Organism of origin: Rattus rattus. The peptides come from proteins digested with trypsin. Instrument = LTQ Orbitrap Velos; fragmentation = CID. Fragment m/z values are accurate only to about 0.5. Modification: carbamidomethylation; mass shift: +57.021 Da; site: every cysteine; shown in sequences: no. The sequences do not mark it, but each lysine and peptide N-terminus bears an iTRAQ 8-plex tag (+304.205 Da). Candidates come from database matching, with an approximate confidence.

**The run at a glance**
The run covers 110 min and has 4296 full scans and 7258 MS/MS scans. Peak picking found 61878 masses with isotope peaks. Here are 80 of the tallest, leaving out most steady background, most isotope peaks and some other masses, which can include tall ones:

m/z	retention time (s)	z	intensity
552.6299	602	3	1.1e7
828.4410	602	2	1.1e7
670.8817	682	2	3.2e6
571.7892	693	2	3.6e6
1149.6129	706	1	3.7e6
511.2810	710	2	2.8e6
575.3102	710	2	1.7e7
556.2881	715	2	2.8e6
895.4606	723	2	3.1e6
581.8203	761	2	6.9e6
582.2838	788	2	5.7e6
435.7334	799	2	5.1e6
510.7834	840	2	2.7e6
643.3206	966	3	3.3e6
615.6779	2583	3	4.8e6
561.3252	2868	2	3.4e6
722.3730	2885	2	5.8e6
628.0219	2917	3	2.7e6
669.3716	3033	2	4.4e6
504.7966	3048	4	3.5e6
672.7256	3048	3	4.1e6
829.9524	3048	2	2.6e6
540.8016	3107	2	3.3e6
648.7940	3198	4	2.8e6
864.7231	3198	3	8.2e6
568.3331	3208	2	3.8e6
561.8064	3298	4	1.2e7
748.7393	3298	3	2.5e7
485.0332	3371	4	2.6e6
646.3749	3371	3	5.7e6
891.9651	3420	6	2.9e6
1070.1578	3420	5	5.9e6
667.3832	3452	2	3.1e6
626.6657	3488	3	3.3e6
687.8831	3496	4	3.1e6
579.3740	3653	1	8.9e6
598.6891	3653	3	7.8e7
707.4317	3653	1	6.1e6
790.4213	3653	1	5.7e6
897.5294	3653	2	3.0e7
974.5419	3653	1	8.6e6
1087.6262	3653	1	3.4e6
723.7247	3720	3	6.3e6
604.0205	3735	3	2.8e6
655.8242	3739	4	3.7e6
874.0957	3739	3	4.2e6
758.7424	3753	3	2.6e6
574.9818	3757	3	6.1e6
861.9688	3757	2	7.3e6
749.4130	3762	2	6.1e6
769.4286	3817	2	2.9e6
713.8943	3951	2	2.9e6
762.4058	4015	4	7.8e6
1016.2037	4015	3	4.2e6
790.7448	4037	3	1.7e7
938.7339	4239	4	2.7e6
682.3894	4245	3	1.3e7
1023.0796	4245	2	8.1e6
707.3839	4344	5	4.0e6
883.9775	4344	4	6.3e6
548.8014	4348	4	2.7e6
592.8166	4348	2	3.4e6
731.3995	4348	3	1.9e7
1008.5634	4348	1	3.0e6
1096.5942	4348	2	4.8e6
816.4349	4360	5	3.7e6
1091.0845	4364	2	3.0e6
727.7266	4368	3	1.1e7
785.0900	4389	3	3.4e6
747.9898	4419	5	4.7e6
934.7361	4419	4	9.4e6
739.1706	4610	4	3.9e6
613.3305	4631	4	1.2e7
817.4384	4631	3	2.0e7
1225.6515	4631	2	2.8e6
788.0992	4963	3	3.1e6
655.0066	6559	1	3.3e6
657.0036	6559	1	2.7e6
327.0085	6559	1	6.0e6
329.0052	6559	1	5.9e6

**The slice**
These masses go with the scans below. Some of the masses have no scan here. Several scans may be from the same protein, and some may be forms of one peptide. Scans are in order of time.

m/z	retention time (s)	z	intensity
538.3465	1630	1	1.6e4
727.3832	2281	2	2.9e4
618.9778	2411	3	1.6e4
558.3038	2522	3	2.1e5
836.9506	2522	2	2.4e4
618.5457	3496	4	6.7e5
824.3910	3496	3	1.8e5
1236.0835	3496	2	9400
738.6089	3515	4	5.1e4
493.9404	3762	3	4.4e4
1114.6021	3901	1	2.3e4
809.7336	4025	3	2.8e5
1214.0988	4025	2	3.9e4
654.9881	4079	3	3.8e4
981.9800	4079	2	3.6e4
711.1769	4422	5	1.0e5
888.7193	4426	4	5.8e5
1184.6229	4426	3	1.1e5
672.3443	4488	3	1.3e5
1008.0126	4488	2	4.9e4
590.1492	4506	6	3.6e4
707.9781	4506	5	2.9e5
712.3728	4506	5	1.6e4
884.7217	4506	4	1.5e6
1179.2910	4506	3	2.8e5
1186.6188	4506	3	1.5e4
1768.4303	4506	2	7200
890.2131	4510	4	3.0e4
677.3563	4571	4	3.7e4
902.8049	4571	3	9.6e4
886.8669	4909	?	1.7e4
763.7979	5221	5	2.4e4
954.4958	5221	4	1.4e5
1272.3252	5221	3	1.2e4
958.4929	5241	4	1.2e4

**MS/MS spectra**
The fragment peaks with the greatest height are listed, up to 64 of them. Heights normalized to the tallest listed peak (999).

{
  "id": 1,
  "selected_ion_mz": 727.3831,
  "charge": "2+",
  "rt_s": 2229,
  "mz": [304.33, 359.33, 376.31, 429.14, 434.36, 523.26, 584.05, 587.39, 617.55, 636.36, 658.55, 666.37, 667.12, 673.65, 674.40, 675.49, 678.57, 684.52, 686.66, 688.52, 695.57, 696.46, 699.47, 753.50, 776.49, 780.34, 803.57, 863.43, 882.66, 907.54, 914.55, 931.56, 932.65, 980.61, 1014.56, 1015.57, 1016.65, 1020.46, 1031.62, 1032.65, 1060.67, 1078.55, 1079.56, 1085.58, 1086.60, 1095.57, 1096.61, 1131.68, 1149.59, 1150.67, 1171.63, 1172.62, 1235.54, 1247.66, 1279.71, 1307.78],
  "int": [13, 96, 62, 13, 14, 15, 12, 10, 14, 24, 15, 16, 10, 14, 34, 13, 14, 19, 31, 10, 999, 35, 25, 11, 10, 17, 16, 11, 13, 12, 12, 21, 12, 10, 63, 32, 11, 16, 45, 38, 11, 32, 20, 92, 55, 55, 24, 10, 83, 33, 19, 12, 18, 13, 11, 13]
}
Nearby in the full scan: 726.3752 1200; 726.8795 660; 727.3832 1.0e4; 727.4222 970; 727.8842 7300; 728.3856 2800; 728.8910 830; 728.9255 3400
Call: AM[Oxidation]QETVDALR - 0.99
Peak labels:
359.33 y3
376.31 b1
674.40 y6
675.49 y6 M+1
931.56 y8
932.65 y8 M+1
1095.57 b7
1096.61 b7 M+1
1149.59 b8-NH3
1150.67 b8-NH3 M+1

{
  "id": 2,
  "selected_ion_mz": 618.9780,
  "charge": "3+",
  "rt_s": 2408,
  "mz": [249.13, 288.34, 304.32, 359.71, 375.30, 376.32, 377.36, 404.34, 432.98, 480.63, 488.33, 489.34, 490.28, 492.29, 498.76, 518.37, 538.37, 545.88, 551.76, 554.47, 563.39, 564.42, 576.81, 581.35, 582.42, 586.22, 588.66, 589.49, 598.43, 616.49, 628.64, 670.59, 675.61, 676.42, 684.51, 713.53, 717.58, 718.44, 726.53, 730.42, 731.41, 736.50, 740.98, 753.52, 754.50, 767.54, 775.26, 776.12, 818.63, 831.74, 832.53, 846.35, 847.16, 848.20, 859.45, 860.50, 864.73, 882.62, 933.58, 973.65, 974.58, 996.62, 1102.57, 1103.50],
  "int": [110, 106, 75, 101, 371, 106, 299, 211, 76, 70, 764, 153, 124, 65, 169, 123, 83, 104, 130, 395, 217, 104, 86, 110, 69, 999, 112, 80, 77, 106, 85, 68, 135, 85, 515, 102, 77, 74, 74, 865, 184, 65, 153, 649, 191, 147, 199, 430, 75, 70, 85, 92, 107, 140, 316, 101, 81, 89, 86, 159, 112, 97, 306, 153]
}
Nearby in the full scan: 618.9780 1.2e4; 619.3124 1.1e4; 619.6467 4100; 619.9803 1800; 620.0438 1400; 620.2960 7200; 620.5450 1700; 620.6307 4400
Call: VDND[Dehydrated]ENEHQLSLR - 0.45 / VD[Dehydrated]NDENEHQLSLR - 0.45
Peak labels (best match):
288.34 y2
375.30 y3
377.36 y6^2
404.34 b1
432.98 y7-H2O^2
488.33 y4
489.34 y4 M+1
498.76 y8^2
551.76 b7^2
554.47 y9-H2O^2
563.39 y9^2
598.43 y5-H2O
616.49 y5
675.61 b9-H2O^2
684.51 b9^2
717.58 y12-H2O^2
726.53 y12^2
730.42 b4
731.41 b4 M+1
736.50 y6-NH3
740.98 b10^2
753.52 y6
754.50 y6 M+1
859.45 b5
860.50 b5 M+1
882.62 y7
973.65 b6
974.58 b6 M+1
996.62 y8
1102.57 b7
1103.50 b7 M+1

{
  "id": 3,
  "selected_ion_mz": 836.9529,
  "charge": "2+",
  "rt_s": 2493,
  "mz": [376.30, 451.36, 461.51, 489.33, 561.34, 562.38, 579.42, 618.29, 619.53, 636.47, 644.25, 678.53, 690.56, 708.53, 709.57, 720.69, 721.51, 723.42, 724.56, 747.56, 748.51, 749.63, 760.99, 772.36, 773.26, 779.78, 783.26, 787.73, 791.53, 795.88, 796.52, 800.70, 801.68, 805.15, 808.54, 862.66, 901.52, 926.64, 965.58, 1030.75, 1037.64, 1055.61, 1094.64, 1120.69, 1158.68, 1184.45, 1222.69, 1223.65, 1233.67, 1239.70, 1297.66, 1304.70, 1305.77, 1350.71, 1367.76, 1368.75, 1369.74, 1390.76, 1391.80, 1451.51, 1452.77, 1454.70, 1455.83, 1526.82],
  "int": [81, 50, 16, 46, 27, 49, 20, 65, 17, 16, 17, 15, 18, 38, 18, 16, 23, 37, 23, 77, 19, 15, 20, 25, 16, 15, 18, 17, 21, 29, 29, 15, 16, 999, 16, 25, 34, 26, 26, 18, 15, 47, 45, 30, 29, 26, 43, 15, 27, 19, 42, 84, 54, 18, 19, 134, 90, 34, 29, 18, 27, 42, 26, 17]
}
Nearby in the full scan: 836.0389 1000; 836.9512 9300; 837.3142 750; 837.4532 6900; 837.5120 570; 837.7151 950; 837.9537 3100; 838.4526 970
Call: ALEEAM[Oxidation]EQK - 0.99
Peak labels:
376.30 b1
451.36 y1
489.33 b2
561.34 y2-H2O
562.38 y2-NH3
579.42 y2
618.29 b3
708.53 y3
709.57 y3 M+1
747.56 b4
748.51 b4 M+1
926.64 y5
965.58 b6
1055.61 y6
1094.64 b7
1222.69 b8
1223.65 b8 M+1
1297.66 y8

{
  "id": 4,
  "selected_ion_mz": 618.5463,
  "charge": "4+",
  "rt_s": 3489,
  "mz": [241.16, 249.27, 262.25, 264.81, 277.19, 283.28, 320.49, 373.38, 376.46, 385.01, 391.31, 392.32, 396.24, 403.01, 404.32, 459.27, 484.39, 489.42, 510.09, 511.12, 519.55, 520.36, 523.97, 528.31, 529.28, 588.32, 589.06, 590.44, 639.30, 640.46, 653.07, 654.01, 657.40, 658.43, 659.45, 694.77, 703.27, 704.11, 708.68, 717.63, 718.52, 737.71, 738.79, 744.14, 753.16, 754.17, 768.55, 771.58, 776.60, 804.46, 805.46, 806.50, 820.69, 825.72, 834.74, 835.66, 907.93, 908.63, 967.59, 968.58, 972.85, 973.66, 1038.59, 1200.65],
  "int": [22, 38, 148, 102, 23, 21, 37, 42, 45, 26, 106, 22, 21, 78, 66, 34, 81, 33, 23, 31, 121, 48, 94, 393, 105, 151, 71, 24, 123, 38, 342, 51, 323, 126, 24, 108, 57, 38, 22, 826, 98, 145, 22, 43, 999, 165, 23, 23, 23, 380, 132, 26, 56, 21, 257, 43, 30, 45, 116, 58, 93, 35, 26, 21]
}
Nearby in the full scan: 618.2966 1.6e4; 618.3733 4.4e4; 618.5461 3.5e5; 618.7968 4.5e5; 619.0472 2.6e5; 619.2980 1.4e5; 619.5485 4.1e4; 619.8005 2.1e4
Call: VVREEEEEEAYFEHESR - 0.99
Peak labels:
262.25 y2
264.81 y4^2
376.46 a1
391.31 y3
392.32 y3 M+1
404.32 b1
484.39 y7^2
523.97 b6^2
528.31 y4
529.28 y4 M+1
588.32 b7^2
639.30 y5-H2O
640.46 y5-H2O M+1
653.07 b8^2
657.40 y5
658.43 y5 M+1
694.77 b14^3
717.63 b9^2
737.71 b15^3
753.16 b10^2
771.58 b4-NH3
804.46 y6
805.46 y6 M+1
834.74 b11^2
907.93 b12^2
967.59 y7
968.58 y7 M+1
972.85 b13^2
1038.59 y8

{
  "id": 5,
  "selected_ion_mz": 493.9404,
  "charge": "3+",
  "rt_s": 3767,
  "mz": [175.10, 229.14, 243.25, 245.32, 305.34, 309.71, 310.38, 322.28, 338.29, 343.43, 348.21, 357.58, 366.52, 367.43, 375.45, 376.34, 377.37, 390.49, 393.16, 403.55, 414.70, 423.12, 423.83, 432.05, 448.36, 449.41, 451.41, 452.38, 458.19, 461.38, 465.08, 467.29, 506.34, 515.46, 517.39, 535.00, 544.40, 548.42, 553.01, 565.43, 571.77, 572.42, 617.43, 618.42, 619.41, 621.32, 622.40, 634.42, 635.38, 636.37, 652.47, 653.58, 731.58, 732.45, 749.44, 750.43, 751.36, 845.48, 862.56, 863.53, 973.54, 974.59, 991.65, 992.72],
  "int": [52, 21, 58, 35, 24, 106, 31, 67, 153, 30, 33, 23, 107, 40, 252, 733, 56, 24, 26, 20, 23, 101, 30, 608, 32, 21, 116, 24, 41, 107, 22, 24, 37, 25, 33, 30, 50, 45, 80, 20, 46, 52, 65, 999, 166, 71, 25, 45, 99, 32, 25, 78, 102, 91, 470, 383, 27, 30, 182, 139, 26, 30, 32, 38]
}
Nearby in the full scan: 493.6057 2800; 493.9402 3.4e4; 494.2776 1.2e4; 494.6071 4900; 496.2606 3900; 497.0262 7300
Call: ALELD[Dehydrated]SNLYR - 0.60 / ALELDS[Dehydrated]NLYR - 0.30
Peak labels (best match):
309.71 b3^2
338.29 y2
366.52 b4^2 or y6-H2O^2
375.45 y6^2
376.34 b1
377.37 b1 M+1
432.05 y7^2
451.41 y3
452.38 y3 M+1
461.38 a2
515.46 b7^2
548.42 y4-NH3
553.01 y9^2
565.43 y4
618.42 b3
619.41 b3 M+1
634.42 y5-H2O
635.38 y5-NH3
636.37 y5-NH3 M+1
652.47 y5
653.58 b9^2
731.58 b4
749.44 y6
862.56 y7
973.54 y8-H2O
974.59 y8-NH3
991.65 y8

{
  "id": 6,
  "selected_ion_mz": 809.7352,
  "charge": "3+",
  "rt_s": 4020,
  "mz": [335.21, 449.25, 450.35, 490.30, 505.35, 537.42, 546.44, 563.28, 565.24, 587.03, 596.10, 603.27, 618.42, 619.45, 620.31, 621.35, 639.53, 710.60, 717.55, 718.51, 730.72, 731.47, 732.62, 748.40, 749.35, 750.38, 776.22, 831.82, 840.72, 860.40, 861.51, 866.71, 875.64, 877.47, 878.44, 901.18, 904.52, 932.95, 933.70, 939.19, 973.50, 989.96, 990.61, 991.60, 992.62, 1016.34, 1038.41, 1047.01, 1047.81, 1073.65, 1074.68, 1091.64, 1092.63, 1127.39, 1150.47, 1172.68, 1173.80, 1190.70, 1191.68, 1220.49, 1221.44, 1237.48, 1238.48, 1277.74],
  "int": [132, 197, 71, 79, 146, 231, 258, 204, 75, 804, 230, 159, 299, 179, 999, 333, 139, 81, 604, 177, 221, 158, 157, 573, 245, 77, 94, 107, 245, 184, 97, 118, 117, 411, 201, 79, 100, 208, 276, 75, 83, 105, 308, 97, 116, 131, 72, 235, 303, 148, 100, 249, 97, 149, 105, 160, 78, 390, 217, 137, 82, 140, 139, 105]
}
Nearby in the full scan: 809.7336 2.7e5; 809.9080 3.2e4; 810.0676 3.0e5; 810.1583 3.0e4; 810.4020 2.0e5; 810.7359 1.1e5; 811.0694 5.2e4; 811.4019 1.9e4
Call: TVLVASDTVSCLEQGNNCR - 0.99
Peak labels:
335.21 y2
449.25 y3
450.35 y3 M+1
505.35 b2
563.28 y4
587.03 b9-H2O^2
596.10 b9^2
603.27 y5-NH3
618.42 b3
620.31 y5
621.35 y5 M+1
639.53 b10^2
710.60 b11-H2O^2 or y12-H2O^2
717.55 b4
718.51 b4 M+1
748.40 y6
749.35 y6 M+1
776.22 b12^2
840.72 b13^2
860.40 y7-NH3
861.51 y7-NH3 M+1
875.64 b6
877.47 y7
878.44 y7 M+1
904.52 b14^2
932.95 b15^2
973.50 y8-NH3
989.96 b16^2
990.61 b7 or y8
1047.01 b17^2
1073.65 b8-H2O
1074.68 b8-H2O M+1
1091.64 b8
1092.63 b8 M+1
1127.39 b18^2
1150.47 y9
1190.70 b9
1191.68 b9 M+1
1220.49 y10-NH3
1221.44 y10-NH3 M+1
1237.48 y10
1277.74 b10

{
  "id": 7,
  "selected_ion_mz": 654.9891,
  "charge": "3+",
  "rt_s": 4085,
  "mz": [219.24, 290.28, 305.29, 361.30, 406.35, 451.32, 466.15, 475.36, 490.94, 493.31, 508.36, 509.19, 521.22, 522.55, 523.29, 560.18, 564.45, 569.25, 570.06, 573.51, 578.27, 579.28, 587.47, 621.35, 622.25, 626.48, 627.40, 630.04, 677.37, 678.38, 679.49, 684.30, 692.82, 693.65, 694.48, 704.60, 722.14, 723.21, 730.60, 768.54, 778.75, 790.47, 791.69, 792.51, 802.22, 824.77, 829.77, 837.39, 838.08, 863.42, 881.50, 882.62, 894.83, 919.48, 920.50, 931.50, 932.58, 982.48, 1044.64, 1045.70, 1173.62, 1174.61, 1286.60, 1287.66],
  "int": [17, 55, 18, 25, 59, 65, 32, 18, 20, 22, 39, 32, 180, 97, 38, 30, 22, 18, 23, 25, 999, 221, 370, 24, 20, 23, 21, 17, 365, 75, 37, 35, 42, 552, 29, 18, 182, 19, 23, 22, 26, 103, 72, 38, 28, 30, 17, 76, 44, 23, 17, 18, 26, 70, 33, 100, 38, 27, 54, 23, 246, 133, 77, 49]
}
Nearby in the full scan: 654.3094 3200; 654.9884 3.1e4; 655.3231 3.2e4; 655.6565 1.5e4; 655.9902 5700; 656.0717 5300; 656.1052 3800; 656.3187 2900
Call: TSYGW[Dioxidation]IEIVGCADR - 0.85
Peak labels:
290.28 y2
361.30 y3
406.35 b1
493.31 b2
521.22 y4
560.18 y5-H2O
578.27 y5
579.28 y5 M+1
587.47 b7^2
677.37 y6
678.38 y6 M+1
693.65 b9^2
722.14 b10^2
790.47 y7
837.39 b12^2
919.48 y8
920.50 y8 M+1
931.50 b5
932.58 b5 M+1
1044.64 b6
1045.70 b6 M+1
1173.62 b7
1174.61 b7 M+1
1286.60 b8
1287.66 b8 M+1

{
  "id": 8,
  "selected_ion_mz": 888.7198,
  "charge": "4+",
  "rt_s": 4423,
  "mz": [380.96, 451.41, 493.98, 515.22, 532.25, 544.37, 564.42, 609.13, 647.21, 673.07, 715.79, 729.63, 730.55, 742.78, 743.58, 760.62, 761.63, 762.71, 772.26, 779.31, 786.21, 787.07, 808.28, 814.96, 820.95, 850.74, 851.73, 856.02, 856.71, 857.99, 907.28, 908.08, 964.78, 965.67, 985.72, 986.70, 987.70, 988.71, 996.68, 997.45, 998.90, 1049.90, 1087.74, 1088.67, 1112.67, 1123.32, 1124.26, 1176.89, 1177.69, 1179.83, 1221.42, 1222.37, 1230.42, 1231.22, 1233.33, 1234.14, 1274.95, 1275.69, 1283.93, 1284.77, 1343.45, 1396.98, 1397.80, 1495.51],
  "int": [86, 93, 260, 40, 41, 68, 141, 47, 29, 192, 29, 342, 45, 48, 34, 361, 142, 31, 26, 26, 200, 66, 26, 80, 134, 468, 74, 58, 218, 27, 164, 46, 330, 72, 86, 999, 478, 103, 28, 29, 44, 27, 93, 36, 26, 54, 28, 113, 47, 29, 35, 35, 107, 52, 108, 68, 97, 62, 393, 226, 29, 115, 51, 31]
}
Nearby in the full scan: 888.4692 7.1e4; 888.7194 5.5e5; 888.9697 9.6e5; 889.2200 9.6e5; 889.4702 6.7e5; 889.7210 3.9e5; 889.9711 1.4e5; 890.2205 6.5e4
Call: QHFIQEEQILEIDCTM[Dioxidation]LTPEPVLK - 0.85
Peak labels:
380.96 y4^2
451.41 y1
493.98 y6^2
564.42 y2
673.07 b8^2
729.63 b9^2
760.62 y4
761.63 y4 M+1
786.21 b10^2
850.74 b11^2
907.28 b12^2
964.78 b13^2
986.70 y6
987.70 y6 M+1
1087.74 y7
1088.67 y7 M+1
1176.89 b16^2
1233.33 y18^2 or b17^2
1274.95 b18-H2O^2
1283.93 b18^2
1396.98 b20^2

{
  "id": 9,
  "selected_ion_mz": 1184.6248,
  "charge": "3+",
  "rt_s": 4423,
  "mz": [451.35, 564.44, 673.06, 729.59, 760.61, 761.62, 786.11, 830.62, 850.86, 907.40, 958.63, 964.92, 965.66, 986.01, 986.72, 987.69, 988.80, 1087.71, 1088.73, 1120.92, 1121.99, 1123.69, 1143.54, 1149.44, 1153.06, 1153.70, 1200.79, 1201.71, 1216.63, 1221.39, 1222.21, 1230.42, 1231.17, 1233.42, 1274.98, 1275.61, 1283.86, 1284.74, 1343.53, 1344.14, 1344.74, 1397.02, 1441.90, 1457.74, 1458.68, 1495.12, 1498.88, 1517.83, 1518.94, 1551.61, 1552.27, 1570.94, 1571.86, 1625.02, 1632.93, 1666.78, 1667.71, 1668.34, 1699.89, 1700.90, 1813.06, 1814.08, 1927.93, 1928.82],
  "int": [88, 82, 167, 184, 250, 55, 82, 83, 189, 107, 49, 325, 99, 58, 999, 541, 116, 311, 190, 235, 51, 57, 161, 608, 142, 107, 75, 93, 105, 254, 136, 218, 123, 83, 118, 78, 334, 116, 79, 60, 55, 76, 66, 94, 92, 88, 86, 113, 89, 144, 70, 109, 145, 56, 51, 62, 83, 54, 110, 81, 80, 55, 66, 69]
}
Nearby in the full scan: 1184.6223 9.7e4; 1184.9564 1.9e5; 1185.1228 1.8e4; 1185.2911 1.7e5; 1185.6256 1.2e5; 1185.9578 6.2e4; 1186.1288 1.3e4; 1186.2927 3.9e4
Same neutral mass as scan 8, in a different charge state and at about the same time. Recurring here: that scan's b13^2, b18^2, b20^2, y1, y2, y4, y6 and y7.
Call: QHFIQEEQILEIDCTM[Dioxidation]LTPEPVLK - 0.90
Peak labels:
451.35 y1
564.44 y2
673.06 b8^2
729.59 b9^2
760.61 y4
761.62 y4 M+1
786.11 b10^2
830.62 b4
850.86 b11^2
907.40 b12^2
958.63 b5
964.92 b13^2
986.72 y6
987.69 y6 M+1
1087.71 y7
1088.73 y7 M+1
1200.79 y8
1216.63 b7
1233.42 y18^2 or b17^2
1283.86 b18^2
1397.02 b20^2
1457.74 b9
1458.68 b9 M+1
1495.12 b22^2
1551.61 b23^2 or y23-H2O^2
1570.94 b10
1625.02 y11
1699.89 b11
1700.90 b11 M+1
1813.06 b12
1814.08 b12 M+1

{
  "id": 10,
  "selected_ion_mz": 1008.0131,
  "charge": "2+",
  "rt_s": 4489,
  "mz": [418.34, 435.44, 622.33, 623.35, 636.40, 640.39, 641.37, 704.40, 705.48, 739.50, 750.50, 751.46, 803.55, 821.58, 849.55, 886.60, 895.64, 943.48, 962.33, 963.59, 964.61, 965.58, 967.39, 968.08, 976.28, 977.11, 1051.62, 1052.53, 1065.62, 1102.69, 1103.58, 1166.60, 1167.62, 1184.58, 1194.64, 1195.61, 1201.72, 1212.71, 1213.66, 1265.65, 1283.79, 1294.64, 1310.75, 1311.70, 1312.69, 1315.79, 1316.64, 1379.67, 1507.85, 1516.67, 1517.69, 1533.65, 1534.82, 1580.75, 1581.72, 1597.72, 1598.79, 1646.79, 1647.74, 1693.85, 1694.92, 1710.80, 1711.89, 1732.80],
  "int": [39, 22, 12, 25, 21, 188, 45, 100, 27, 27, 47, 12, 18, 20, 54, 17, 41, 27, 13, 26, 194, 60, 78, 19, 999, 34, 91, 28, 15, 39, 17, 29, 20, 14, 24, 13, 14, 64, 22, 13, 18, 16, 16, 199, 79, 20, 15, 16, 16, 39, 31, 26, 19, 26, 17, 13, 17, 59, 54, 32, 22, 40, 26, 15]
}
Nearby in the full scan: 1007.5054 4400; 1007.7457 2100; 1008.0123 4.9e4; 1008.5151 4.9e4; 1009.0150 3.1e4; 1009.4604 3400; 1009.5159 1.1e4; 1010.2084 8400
Call: LW[Dioxidation]NVDTFVPVGEM[Oxidation]R - 0.90
Peak labels:
418.34 b1
636.40 b2
704.40 y6
705.48 y6 M+1
750.50 b3
751.46 b3 M+1
849.55 b4
964.61 b5
965.58 b5 M+1
1051.62 y9
1052.53 y9 M+1
1065.62 b6
1166.60 y10
1167.62 y10 M+1
1194.64 b7-H2O
1212.71 b7
1213.66 b7 M+1
1311.70 b8
1312.69 b8 M+1
1507.85 b10
1580.75 y13-NH3
1581.72 y13-NH3 M+1
1693.85 b12
1694.92 b12 M+1

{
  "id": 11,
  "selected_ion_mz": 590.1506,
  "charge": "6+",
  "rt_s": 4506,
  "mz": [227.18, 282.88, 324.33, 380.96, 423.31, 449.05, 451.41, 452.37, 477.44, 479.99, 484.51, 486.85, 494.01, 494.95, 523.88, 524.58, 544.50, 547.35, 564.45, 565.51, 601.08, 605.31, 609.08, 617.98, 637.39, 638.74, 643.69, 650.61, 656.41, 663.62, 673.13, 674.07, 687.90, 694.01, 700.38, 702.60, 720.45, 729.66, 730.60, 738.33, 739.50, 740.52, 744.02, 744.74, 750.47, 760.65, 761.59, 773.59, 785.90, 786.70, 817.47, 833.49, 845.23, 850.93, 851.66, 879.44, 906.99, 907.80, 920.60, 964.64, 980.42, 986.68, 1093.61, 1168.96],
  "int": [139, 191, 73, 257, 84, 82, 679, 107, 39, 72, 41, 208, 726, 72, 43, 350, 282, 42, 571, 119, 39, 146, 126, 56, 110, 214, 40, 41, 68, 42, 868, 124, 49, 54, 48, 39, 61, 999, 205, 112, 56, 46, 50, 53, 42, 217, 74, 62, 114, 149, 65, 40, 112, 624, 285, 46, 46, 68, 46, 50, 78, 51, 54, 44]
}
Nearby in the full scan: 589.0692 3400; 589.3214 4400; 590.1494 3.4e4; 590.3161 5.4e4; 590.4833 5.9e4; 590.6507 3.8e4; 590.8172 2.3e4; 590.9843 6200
Compared with scan 8, this peptide measures about 15.99 Da lighter. The peaks in common include scan 8's b12^2, b13^2, y1, y2, y4, y4^2, y6 and y6^2.
Call: QHFIQEEQILEIDCTM[Oxidation]LTPEPVLK - 0.99
Peak labels:
282.88 y2^2
380.96 y4^2
451.41 y1
452.37 y1 M+1
479.99 b5^2
494.01 y6^2
544.50 b6^2 or y7^2
564.45 y2
565.51 y2 M+1
601.08 y8^2
609.08 b7^2
663.62 y3
673.13 b8^2
700.38 b3-NH3
729.66 b9^2
760.65 y4
761.59 y4 M+1
785.90 b10^2
850.93 b11^2
906.99 b12^2
964.64 b13^2
986.68 y6

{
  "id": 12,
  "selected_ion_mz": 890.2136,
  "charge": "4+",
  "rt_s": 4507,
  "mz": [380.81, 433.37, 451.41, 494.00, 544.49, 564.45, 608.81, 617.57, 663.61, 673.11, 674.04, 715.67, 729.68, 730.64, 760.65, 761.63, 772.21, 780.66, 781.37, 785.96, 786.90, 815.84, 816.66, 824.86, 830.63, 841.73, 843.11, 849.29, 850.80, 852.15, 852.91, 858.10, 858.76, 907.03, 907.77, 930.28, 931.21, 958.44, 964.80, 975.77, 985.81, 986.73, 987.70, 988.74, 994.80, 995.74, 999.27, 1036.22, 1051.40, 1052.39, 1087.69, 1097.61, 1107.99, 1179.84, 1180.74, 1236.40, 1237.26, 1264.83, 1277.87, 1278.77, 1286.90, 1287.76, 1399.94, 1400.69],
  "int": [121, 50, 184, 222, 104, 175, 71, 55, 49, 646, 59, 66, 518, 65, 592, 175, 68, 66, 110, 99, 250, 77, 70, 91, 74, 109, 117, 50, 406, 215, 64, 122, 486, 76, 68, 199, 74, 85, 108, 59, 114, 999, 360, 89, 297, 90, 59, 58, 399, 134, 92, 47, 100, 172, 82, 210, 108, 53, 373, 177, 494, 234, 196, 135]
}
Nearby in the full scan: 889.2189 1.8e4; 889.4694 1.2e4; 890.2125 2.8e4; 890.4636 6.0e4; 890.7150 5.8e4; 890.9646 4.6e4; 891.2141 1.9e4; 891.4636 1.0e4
Relative to scan 11, the neutral mass is about 21.97 Da heavier. Recurring here: that scan's b12^2, y1, y2, y3, y4, y4^2, y6 and y6^2. Moved by the same mass, divided by the ion's charge: scan 11's b13^2 to 975.77.
Call: QHFIQEEQILEIDCTM[Oxidation]LTPEPVLK + a sodium ion in place of a proton (+21.982 Da) (site open) - 0.90
Peak labels:
380.81 y4^2
451.41 y1
494.00 y6^2
544.49 b6^2 or y7^2
564.45 y2
608.81 b7^2
663.61 y3
673.11 b8^2
729.68 b9^2
760.65 y4
761.63 y4 M+1
785.96 b10^2
830.63 b4
850.80 b11^2
907.03 b12^2
930.28 y13^2
958.44 b5
975.77 b13^2
985.81 y14-H2O^2
986.73 y6
987.70 y6 M+1
994.80 y14^2
1051.40 y15^2
1087.69 y7 or b6
1107.99 y16^2
1179.84 b16^2
1236.40 y18^2 or b17^2
1277.87 b18-H2O^2
1286.90 b18^2
1399.94 b20^2

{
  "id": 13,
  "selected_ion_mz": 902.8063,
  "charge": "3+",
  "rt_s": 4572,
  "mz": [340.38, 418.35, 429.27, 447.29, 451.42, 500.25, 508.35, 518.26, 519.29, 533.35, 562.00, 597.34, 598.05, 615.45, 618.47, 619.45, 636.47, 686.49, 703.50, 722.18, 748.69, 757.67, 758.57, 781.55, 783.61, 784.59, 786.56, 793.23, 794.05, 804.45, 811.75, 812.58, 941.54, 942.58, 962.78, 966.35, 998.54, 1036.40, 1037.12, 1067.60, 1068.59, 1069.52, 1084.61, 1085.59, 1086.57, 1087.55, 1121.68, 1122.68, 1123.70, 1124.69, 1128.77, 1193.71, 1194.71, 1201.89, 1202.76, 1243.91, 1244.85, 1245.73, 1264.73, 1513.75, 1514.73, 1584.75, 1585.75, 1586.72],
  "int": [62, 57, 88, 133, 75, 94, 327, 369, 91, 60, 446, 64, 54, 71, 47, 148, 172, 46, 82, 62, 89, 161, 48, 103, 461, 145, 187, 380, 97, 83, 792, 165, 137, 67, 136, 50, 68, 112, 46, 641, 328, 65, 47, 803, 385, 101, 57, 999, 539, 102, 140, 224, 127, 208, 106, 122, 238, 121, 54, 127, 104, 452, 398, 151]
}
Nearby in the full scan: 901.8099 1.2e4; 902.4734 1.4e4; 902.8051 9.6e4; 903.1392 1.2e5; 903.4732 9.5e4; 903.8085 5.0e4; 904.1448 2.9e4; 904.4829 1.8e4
Call: LDTFCGSPPYAAPELFQGK - 0.99
Peak labels:
418.35 b1
451.42 y1
508.35 y2
533.35 b2
562.00 y7^2
597.34 y8^2
618.47 y3-H2O
619.45 y3-NH3
636.47 y3
722.18 b10^2
757.67 b11^2
781.55 b4
783.61 y4
784.59 y4 M+1
793.23 b12^2
811.75 y12^2
941.54 b5
942.58 b5 M+1
962.78 b15^2
998.54 b6
1037.12 y16^2
1067.60 b7-H2O
1068.59 b7-H2O M+1
1085.59 b7
1086.57 b7 M+1
1122.68 y7
1123.70 y7 M+1
1128.77 b18^2
1193.71 y8
1194.71 y8 M+1
1264.73 y9
1513.75 b11
1514.73 b11 M+1
1584.75 b12
1585.75 b12 M+1

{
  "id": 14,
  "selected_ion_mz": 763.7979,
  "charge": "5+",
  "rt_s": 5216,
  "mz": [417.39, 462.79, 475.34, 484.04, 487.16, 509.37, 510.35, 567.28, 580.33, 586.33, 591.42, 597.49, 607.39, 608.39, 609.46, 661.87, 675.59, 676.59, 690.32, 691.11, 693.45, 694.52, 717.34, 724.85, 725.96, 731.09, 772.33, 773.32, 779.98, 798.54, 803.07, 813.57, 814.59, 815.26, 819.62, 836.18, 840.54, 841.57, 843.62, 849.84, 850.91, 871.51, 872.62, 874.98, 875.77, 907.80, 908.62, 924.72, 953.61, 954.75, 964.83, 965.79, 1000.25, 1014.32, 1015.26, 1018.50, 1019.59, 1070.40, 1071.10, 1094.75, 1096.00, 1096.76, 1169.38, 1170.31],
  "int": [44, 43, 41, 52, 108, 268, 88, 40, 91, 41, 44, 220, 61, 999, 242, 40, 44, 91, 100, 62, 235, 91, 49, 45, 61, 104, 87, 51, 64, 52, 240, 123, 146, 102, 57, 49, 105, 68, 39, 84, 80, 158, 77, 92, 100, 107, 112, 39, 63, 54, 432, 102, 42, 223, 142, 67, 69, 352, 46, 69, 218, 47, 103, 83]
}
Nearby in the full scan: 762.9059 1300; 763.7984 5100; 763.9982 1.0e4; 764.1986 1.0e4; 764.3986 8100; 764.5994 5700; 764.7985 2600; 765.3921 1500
Call: GFVPNM[Oxidation]QVEGVFYVNDALEKLM[Oxidation]FEELR - 0.99
Peak labels:
417.39 y3
509.37 b2
510.35 b2 M+1
580.33 a3
608.39 b3
609.46 b3 M+1
676.59 y14^3 or y5-NH3
693.45 y5
694.52 y5 M+1
814.59 y10^2
819.62 b5
840.54 y6
841.57 y6 M+1
874.98 y19^3
953.61 y7
964.83 y13^2
1014.32 y14^2
1096.00 y15^2
1169.38 y16^2

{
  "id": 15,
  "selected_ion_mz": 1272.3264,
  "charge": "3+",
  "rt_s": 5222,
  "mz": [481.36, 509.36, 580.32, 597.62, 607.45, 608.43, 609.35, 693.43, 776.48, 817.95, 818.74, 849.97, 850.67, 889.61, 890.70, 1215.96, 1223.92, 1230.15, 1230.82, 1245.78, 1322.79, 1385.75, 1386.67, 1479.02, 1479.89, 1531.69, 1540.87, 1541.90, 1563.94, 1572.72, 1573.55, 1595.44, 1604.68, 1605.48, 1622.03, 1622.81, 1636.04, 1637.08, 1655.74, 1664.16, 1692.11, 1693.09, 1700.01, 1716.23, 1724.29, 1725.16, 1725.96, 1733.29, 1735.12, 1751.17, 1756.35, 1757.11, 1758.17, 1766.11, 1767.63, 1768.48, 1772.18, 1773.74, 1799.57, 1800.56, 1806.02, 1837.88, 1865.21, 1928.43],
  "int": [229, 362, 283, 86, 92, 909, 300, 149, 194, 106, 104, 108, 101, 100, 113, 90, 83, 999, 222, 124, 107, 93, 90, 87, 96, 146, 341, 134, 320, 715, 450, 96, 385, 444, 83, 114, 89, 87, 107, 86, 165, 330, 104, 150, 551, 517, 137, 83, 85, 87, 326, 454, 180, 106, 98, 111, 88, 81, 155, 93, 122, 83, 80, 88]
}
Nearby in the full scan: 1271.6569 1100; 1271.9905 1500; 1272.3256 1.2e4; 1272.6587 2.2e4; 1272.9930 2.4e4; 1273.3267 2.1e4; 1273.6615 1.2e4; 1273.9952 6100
The same neutral mass as scan 14, at another charge and at about the same time. Recurring here: scan 14's b2, b3 and y5.
Call: GFVPNM[Oxidation]QVEGVFYVNDALEKLM[Oxidation]FEELR - 0.90
Peak labels:
481.36 a2
509.36 b2
580.32 a3
608.43 b3
609.35 b3 M+1
693.43 y5
849.97 y11^2
1215.96 b19^2
1322.79 b9
1385.75 y8
1386.67 y8 M+1
1595.44 y24-H2O^2
1604.68 y24^2
1700.01 b24^2

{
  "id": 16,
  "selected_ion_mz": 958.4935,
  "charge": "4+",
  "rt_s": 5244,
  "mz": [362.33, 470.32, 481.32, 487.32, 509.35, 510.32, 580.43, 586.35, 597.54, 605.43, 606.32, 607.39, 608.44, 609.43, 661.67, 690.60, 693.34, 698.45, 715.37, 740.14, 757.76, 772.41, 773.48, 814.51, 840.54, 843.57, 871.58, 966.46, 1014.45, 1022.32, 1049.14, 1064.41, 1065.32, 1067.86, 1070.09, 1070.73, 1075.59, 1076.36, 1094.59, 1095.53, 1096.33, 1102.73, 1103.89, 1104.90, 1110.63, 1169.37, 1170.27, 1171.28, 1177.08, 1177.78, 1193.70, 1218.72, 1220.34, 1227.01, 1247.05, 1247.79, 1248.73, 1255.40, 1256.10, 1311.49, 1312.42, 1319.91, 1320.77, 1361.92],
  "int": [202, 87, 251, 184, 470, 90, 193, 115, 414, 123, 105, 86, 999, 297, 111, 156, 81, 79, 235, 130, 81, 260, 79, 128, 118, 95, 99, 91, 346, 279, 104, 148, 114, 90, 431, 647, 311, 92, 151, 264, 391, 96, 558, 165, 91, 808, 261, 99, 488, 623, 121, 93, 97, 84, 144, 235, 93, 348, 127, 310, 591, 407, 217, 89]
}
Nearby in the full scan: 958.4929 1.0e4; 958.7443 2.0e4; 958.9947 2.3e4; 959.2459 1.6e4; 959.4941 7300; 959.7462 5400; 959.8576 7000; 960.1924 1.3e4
Call: GFVPNM[Oxidation]QVEGVFYVNDALEKLM[Dioxidation]FEELR - 0.30 / GFVP[Oxidation]NMQVEGVFYVNDALEKLM[Dioxidation]FEELR - 0.05
Peak labels (best match):
362.33 b1
481.32 a2
509.35 b2
510.32 b2 M+1
580.43 a3
597.54 b8^2
608.44 b3
609.43 b3 M+1
693.34 y5
966.46 b6
1022.32 y14^2
1075.59 y24^3
1094.59 b7 or b17^2
1103.89 y15^2
1177.08 y16^2
1193.70 b8
1227.01 y17^2
1255.40 y18^2
1319.91 y19^2

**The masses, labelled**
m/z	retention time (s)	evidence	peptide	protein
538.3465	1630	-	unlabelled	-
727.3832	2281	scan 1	AM[Oxidation]QETVDALR	Kif21a
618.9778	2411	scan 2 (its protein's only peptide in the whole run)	VDND[Dehydrated]ENEHQLSLR (site uncertain)	Npm1 (rests on one peptide)
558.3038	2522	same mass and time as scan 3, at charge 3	ALEEAM[Oxidation]EQK	Myh9
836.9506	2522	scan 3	ALEEAM[Oxidation]EQK	Myh9
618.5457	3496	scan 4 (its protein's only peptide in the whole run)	VVREEEEEEAYFEHESR	Pnma2 (rests on one peptide)
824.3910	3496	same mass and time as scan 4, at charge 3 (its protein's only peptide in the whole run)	VVREEEEEEAYFEHESR	Pnma2 (rests on one peptide)
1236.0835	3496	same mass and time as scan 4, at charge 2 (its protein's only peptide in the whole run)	VVREEEEEEAYFEHESR	Pnma2 (rests on one peptide)
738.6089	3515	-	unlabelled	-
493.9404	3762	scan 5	ALELD[Dehydrated]SNLYR (site uncertain)	Myh9
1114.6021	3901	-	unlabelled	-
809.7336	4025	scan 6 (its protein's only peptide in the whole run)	TVLVASDTVSCLEQGNNCR	Kif4a (rests on one peptide)
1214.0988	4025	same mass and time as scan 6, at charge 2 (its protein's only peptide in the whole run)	TVLVASDTVSCLEQGNNCR	Kif4a (rests on one peptide)
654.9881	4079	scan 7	TSYGW[Dioxidation]IEIVGCADR	Gars1
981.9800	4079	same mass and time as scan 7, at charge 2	TSYGW[Dioxidation]IEIVGCADR	Gars1
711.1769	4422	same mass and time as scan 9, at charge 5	QHFIQEEQILEIDCTM[Dioxidation]LTPEPVLK	Gars1
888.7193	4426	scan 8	QHFIQEEQILEIDCTM[Dioxidation]LTPEPVLK	Gars1
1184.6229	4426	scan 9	QHFIQEEQILEIDCTM[Dioxidation]LTPEPVLK	Gars1
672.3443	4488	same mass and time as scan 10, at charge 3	LW[Dioxidation]NVDTFVPVGEM[Oxidation]R	Kif21a
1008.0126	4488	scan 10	LW[Dioxidation]NVDTFVPVGEM[Oxidation]R	Kif21a
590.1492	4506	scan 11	QHFIQEEQILEIDCTM[Oxidation]LTPEPVLK	Gars1
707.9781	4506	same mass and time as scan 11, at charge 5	QHFIQEEQILEIDCTM[Oxidation]LTPEPVLK	Gars1
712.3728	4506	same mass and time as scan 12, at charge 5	QHFIQEEQILEIDCTM[Oxidation]LTPEPVLK, carrying a sodium ion in place of a proton (+21.982 Da) at an undetermined site	Gars1
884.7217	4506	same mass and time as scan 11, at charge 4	QHFIQEEQILEIDCTM[Oxidation]LTPEPVLK	Gars1
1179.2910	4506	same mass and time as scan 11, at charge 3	QHFIQEEQILEIDCTM[Oxidation]LTPEPVLK	Gars1
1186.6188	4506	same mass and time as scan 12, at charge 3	QHFIQEEQILEIDCTM[Oxidation]LTPEPVLK, carrying a sodium ion in place of a proton (+21.982 Da) at an undetermined site	Gars1
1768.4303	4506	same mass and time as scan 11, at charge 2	QHFIQEEQILEIDCTM[Oxidation]LTPEPVLK	Gars1
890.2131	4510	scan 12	QHFIQEEQILEIDCTM[Oxidation]LTPEPVLK with a sodium ion in place of a proton (+21.982 Da); the site is not settled	Gars1
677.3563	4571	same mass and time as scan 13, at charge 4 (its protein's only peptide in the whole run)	LDTFCGSPPYAAPELFQGK	Mark2 (or a close relative) (rests on one peptide)
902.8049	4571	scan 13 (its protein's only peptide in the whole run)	LDTFCGSPPYAAPELFQGK	Mark2 (or a close relative) (rests on one peptide)
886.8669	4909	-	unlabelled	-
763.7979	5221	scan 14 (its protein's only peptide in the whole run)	GFVPNM[Oxidation]QVEGVFYVNDALEKLM[Oxidation]FEELR	Rtcb (rests on one peptide)
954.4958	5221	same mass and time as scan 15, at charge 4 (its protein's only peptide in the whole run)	GFVPNM[Oxidation]QVEGVFYVNDALEKLM[Oxidation]FEELR	Rtcb (rests on one peptide)
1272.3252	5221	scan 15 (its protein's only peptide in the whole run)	GFVPNM[Oxidation]QVEGVFYVNDALEKLM[Oxidation]FEELR	Rtcb (rests on one peptide)
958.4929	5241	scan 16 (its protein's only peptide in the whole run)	GFVPNM[Oxidation]QVEGVFYVNDALEKLM[Dioxidation]FEELR (only a guess)	Rtcb, if the peptide is right (rests on one peptide)

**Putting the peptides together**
- Scans 1 and 10: 2 peptides of Kinesin-like protein KIF21A (Kif21a, D3ZCG2, Rattus norvegicus). These scans cover residues 441-450 and 1608-1621 of its 1672 residues.
- Scans 3 and 5: 2 peptides of Myosin-9 (Myh9, Q62812, Rattus norvegicus). These scans cover residues 746-755 and 1485-1493 of its 1961 residues.
- Scans 7, 8, 9, 11 and 12: 2 peptides of Glycine--tRNA ligase (Gars1, Q5I0G4, Rattus norvegicus). These scans cover residues 156-179 and 440-453 of its 728 residues.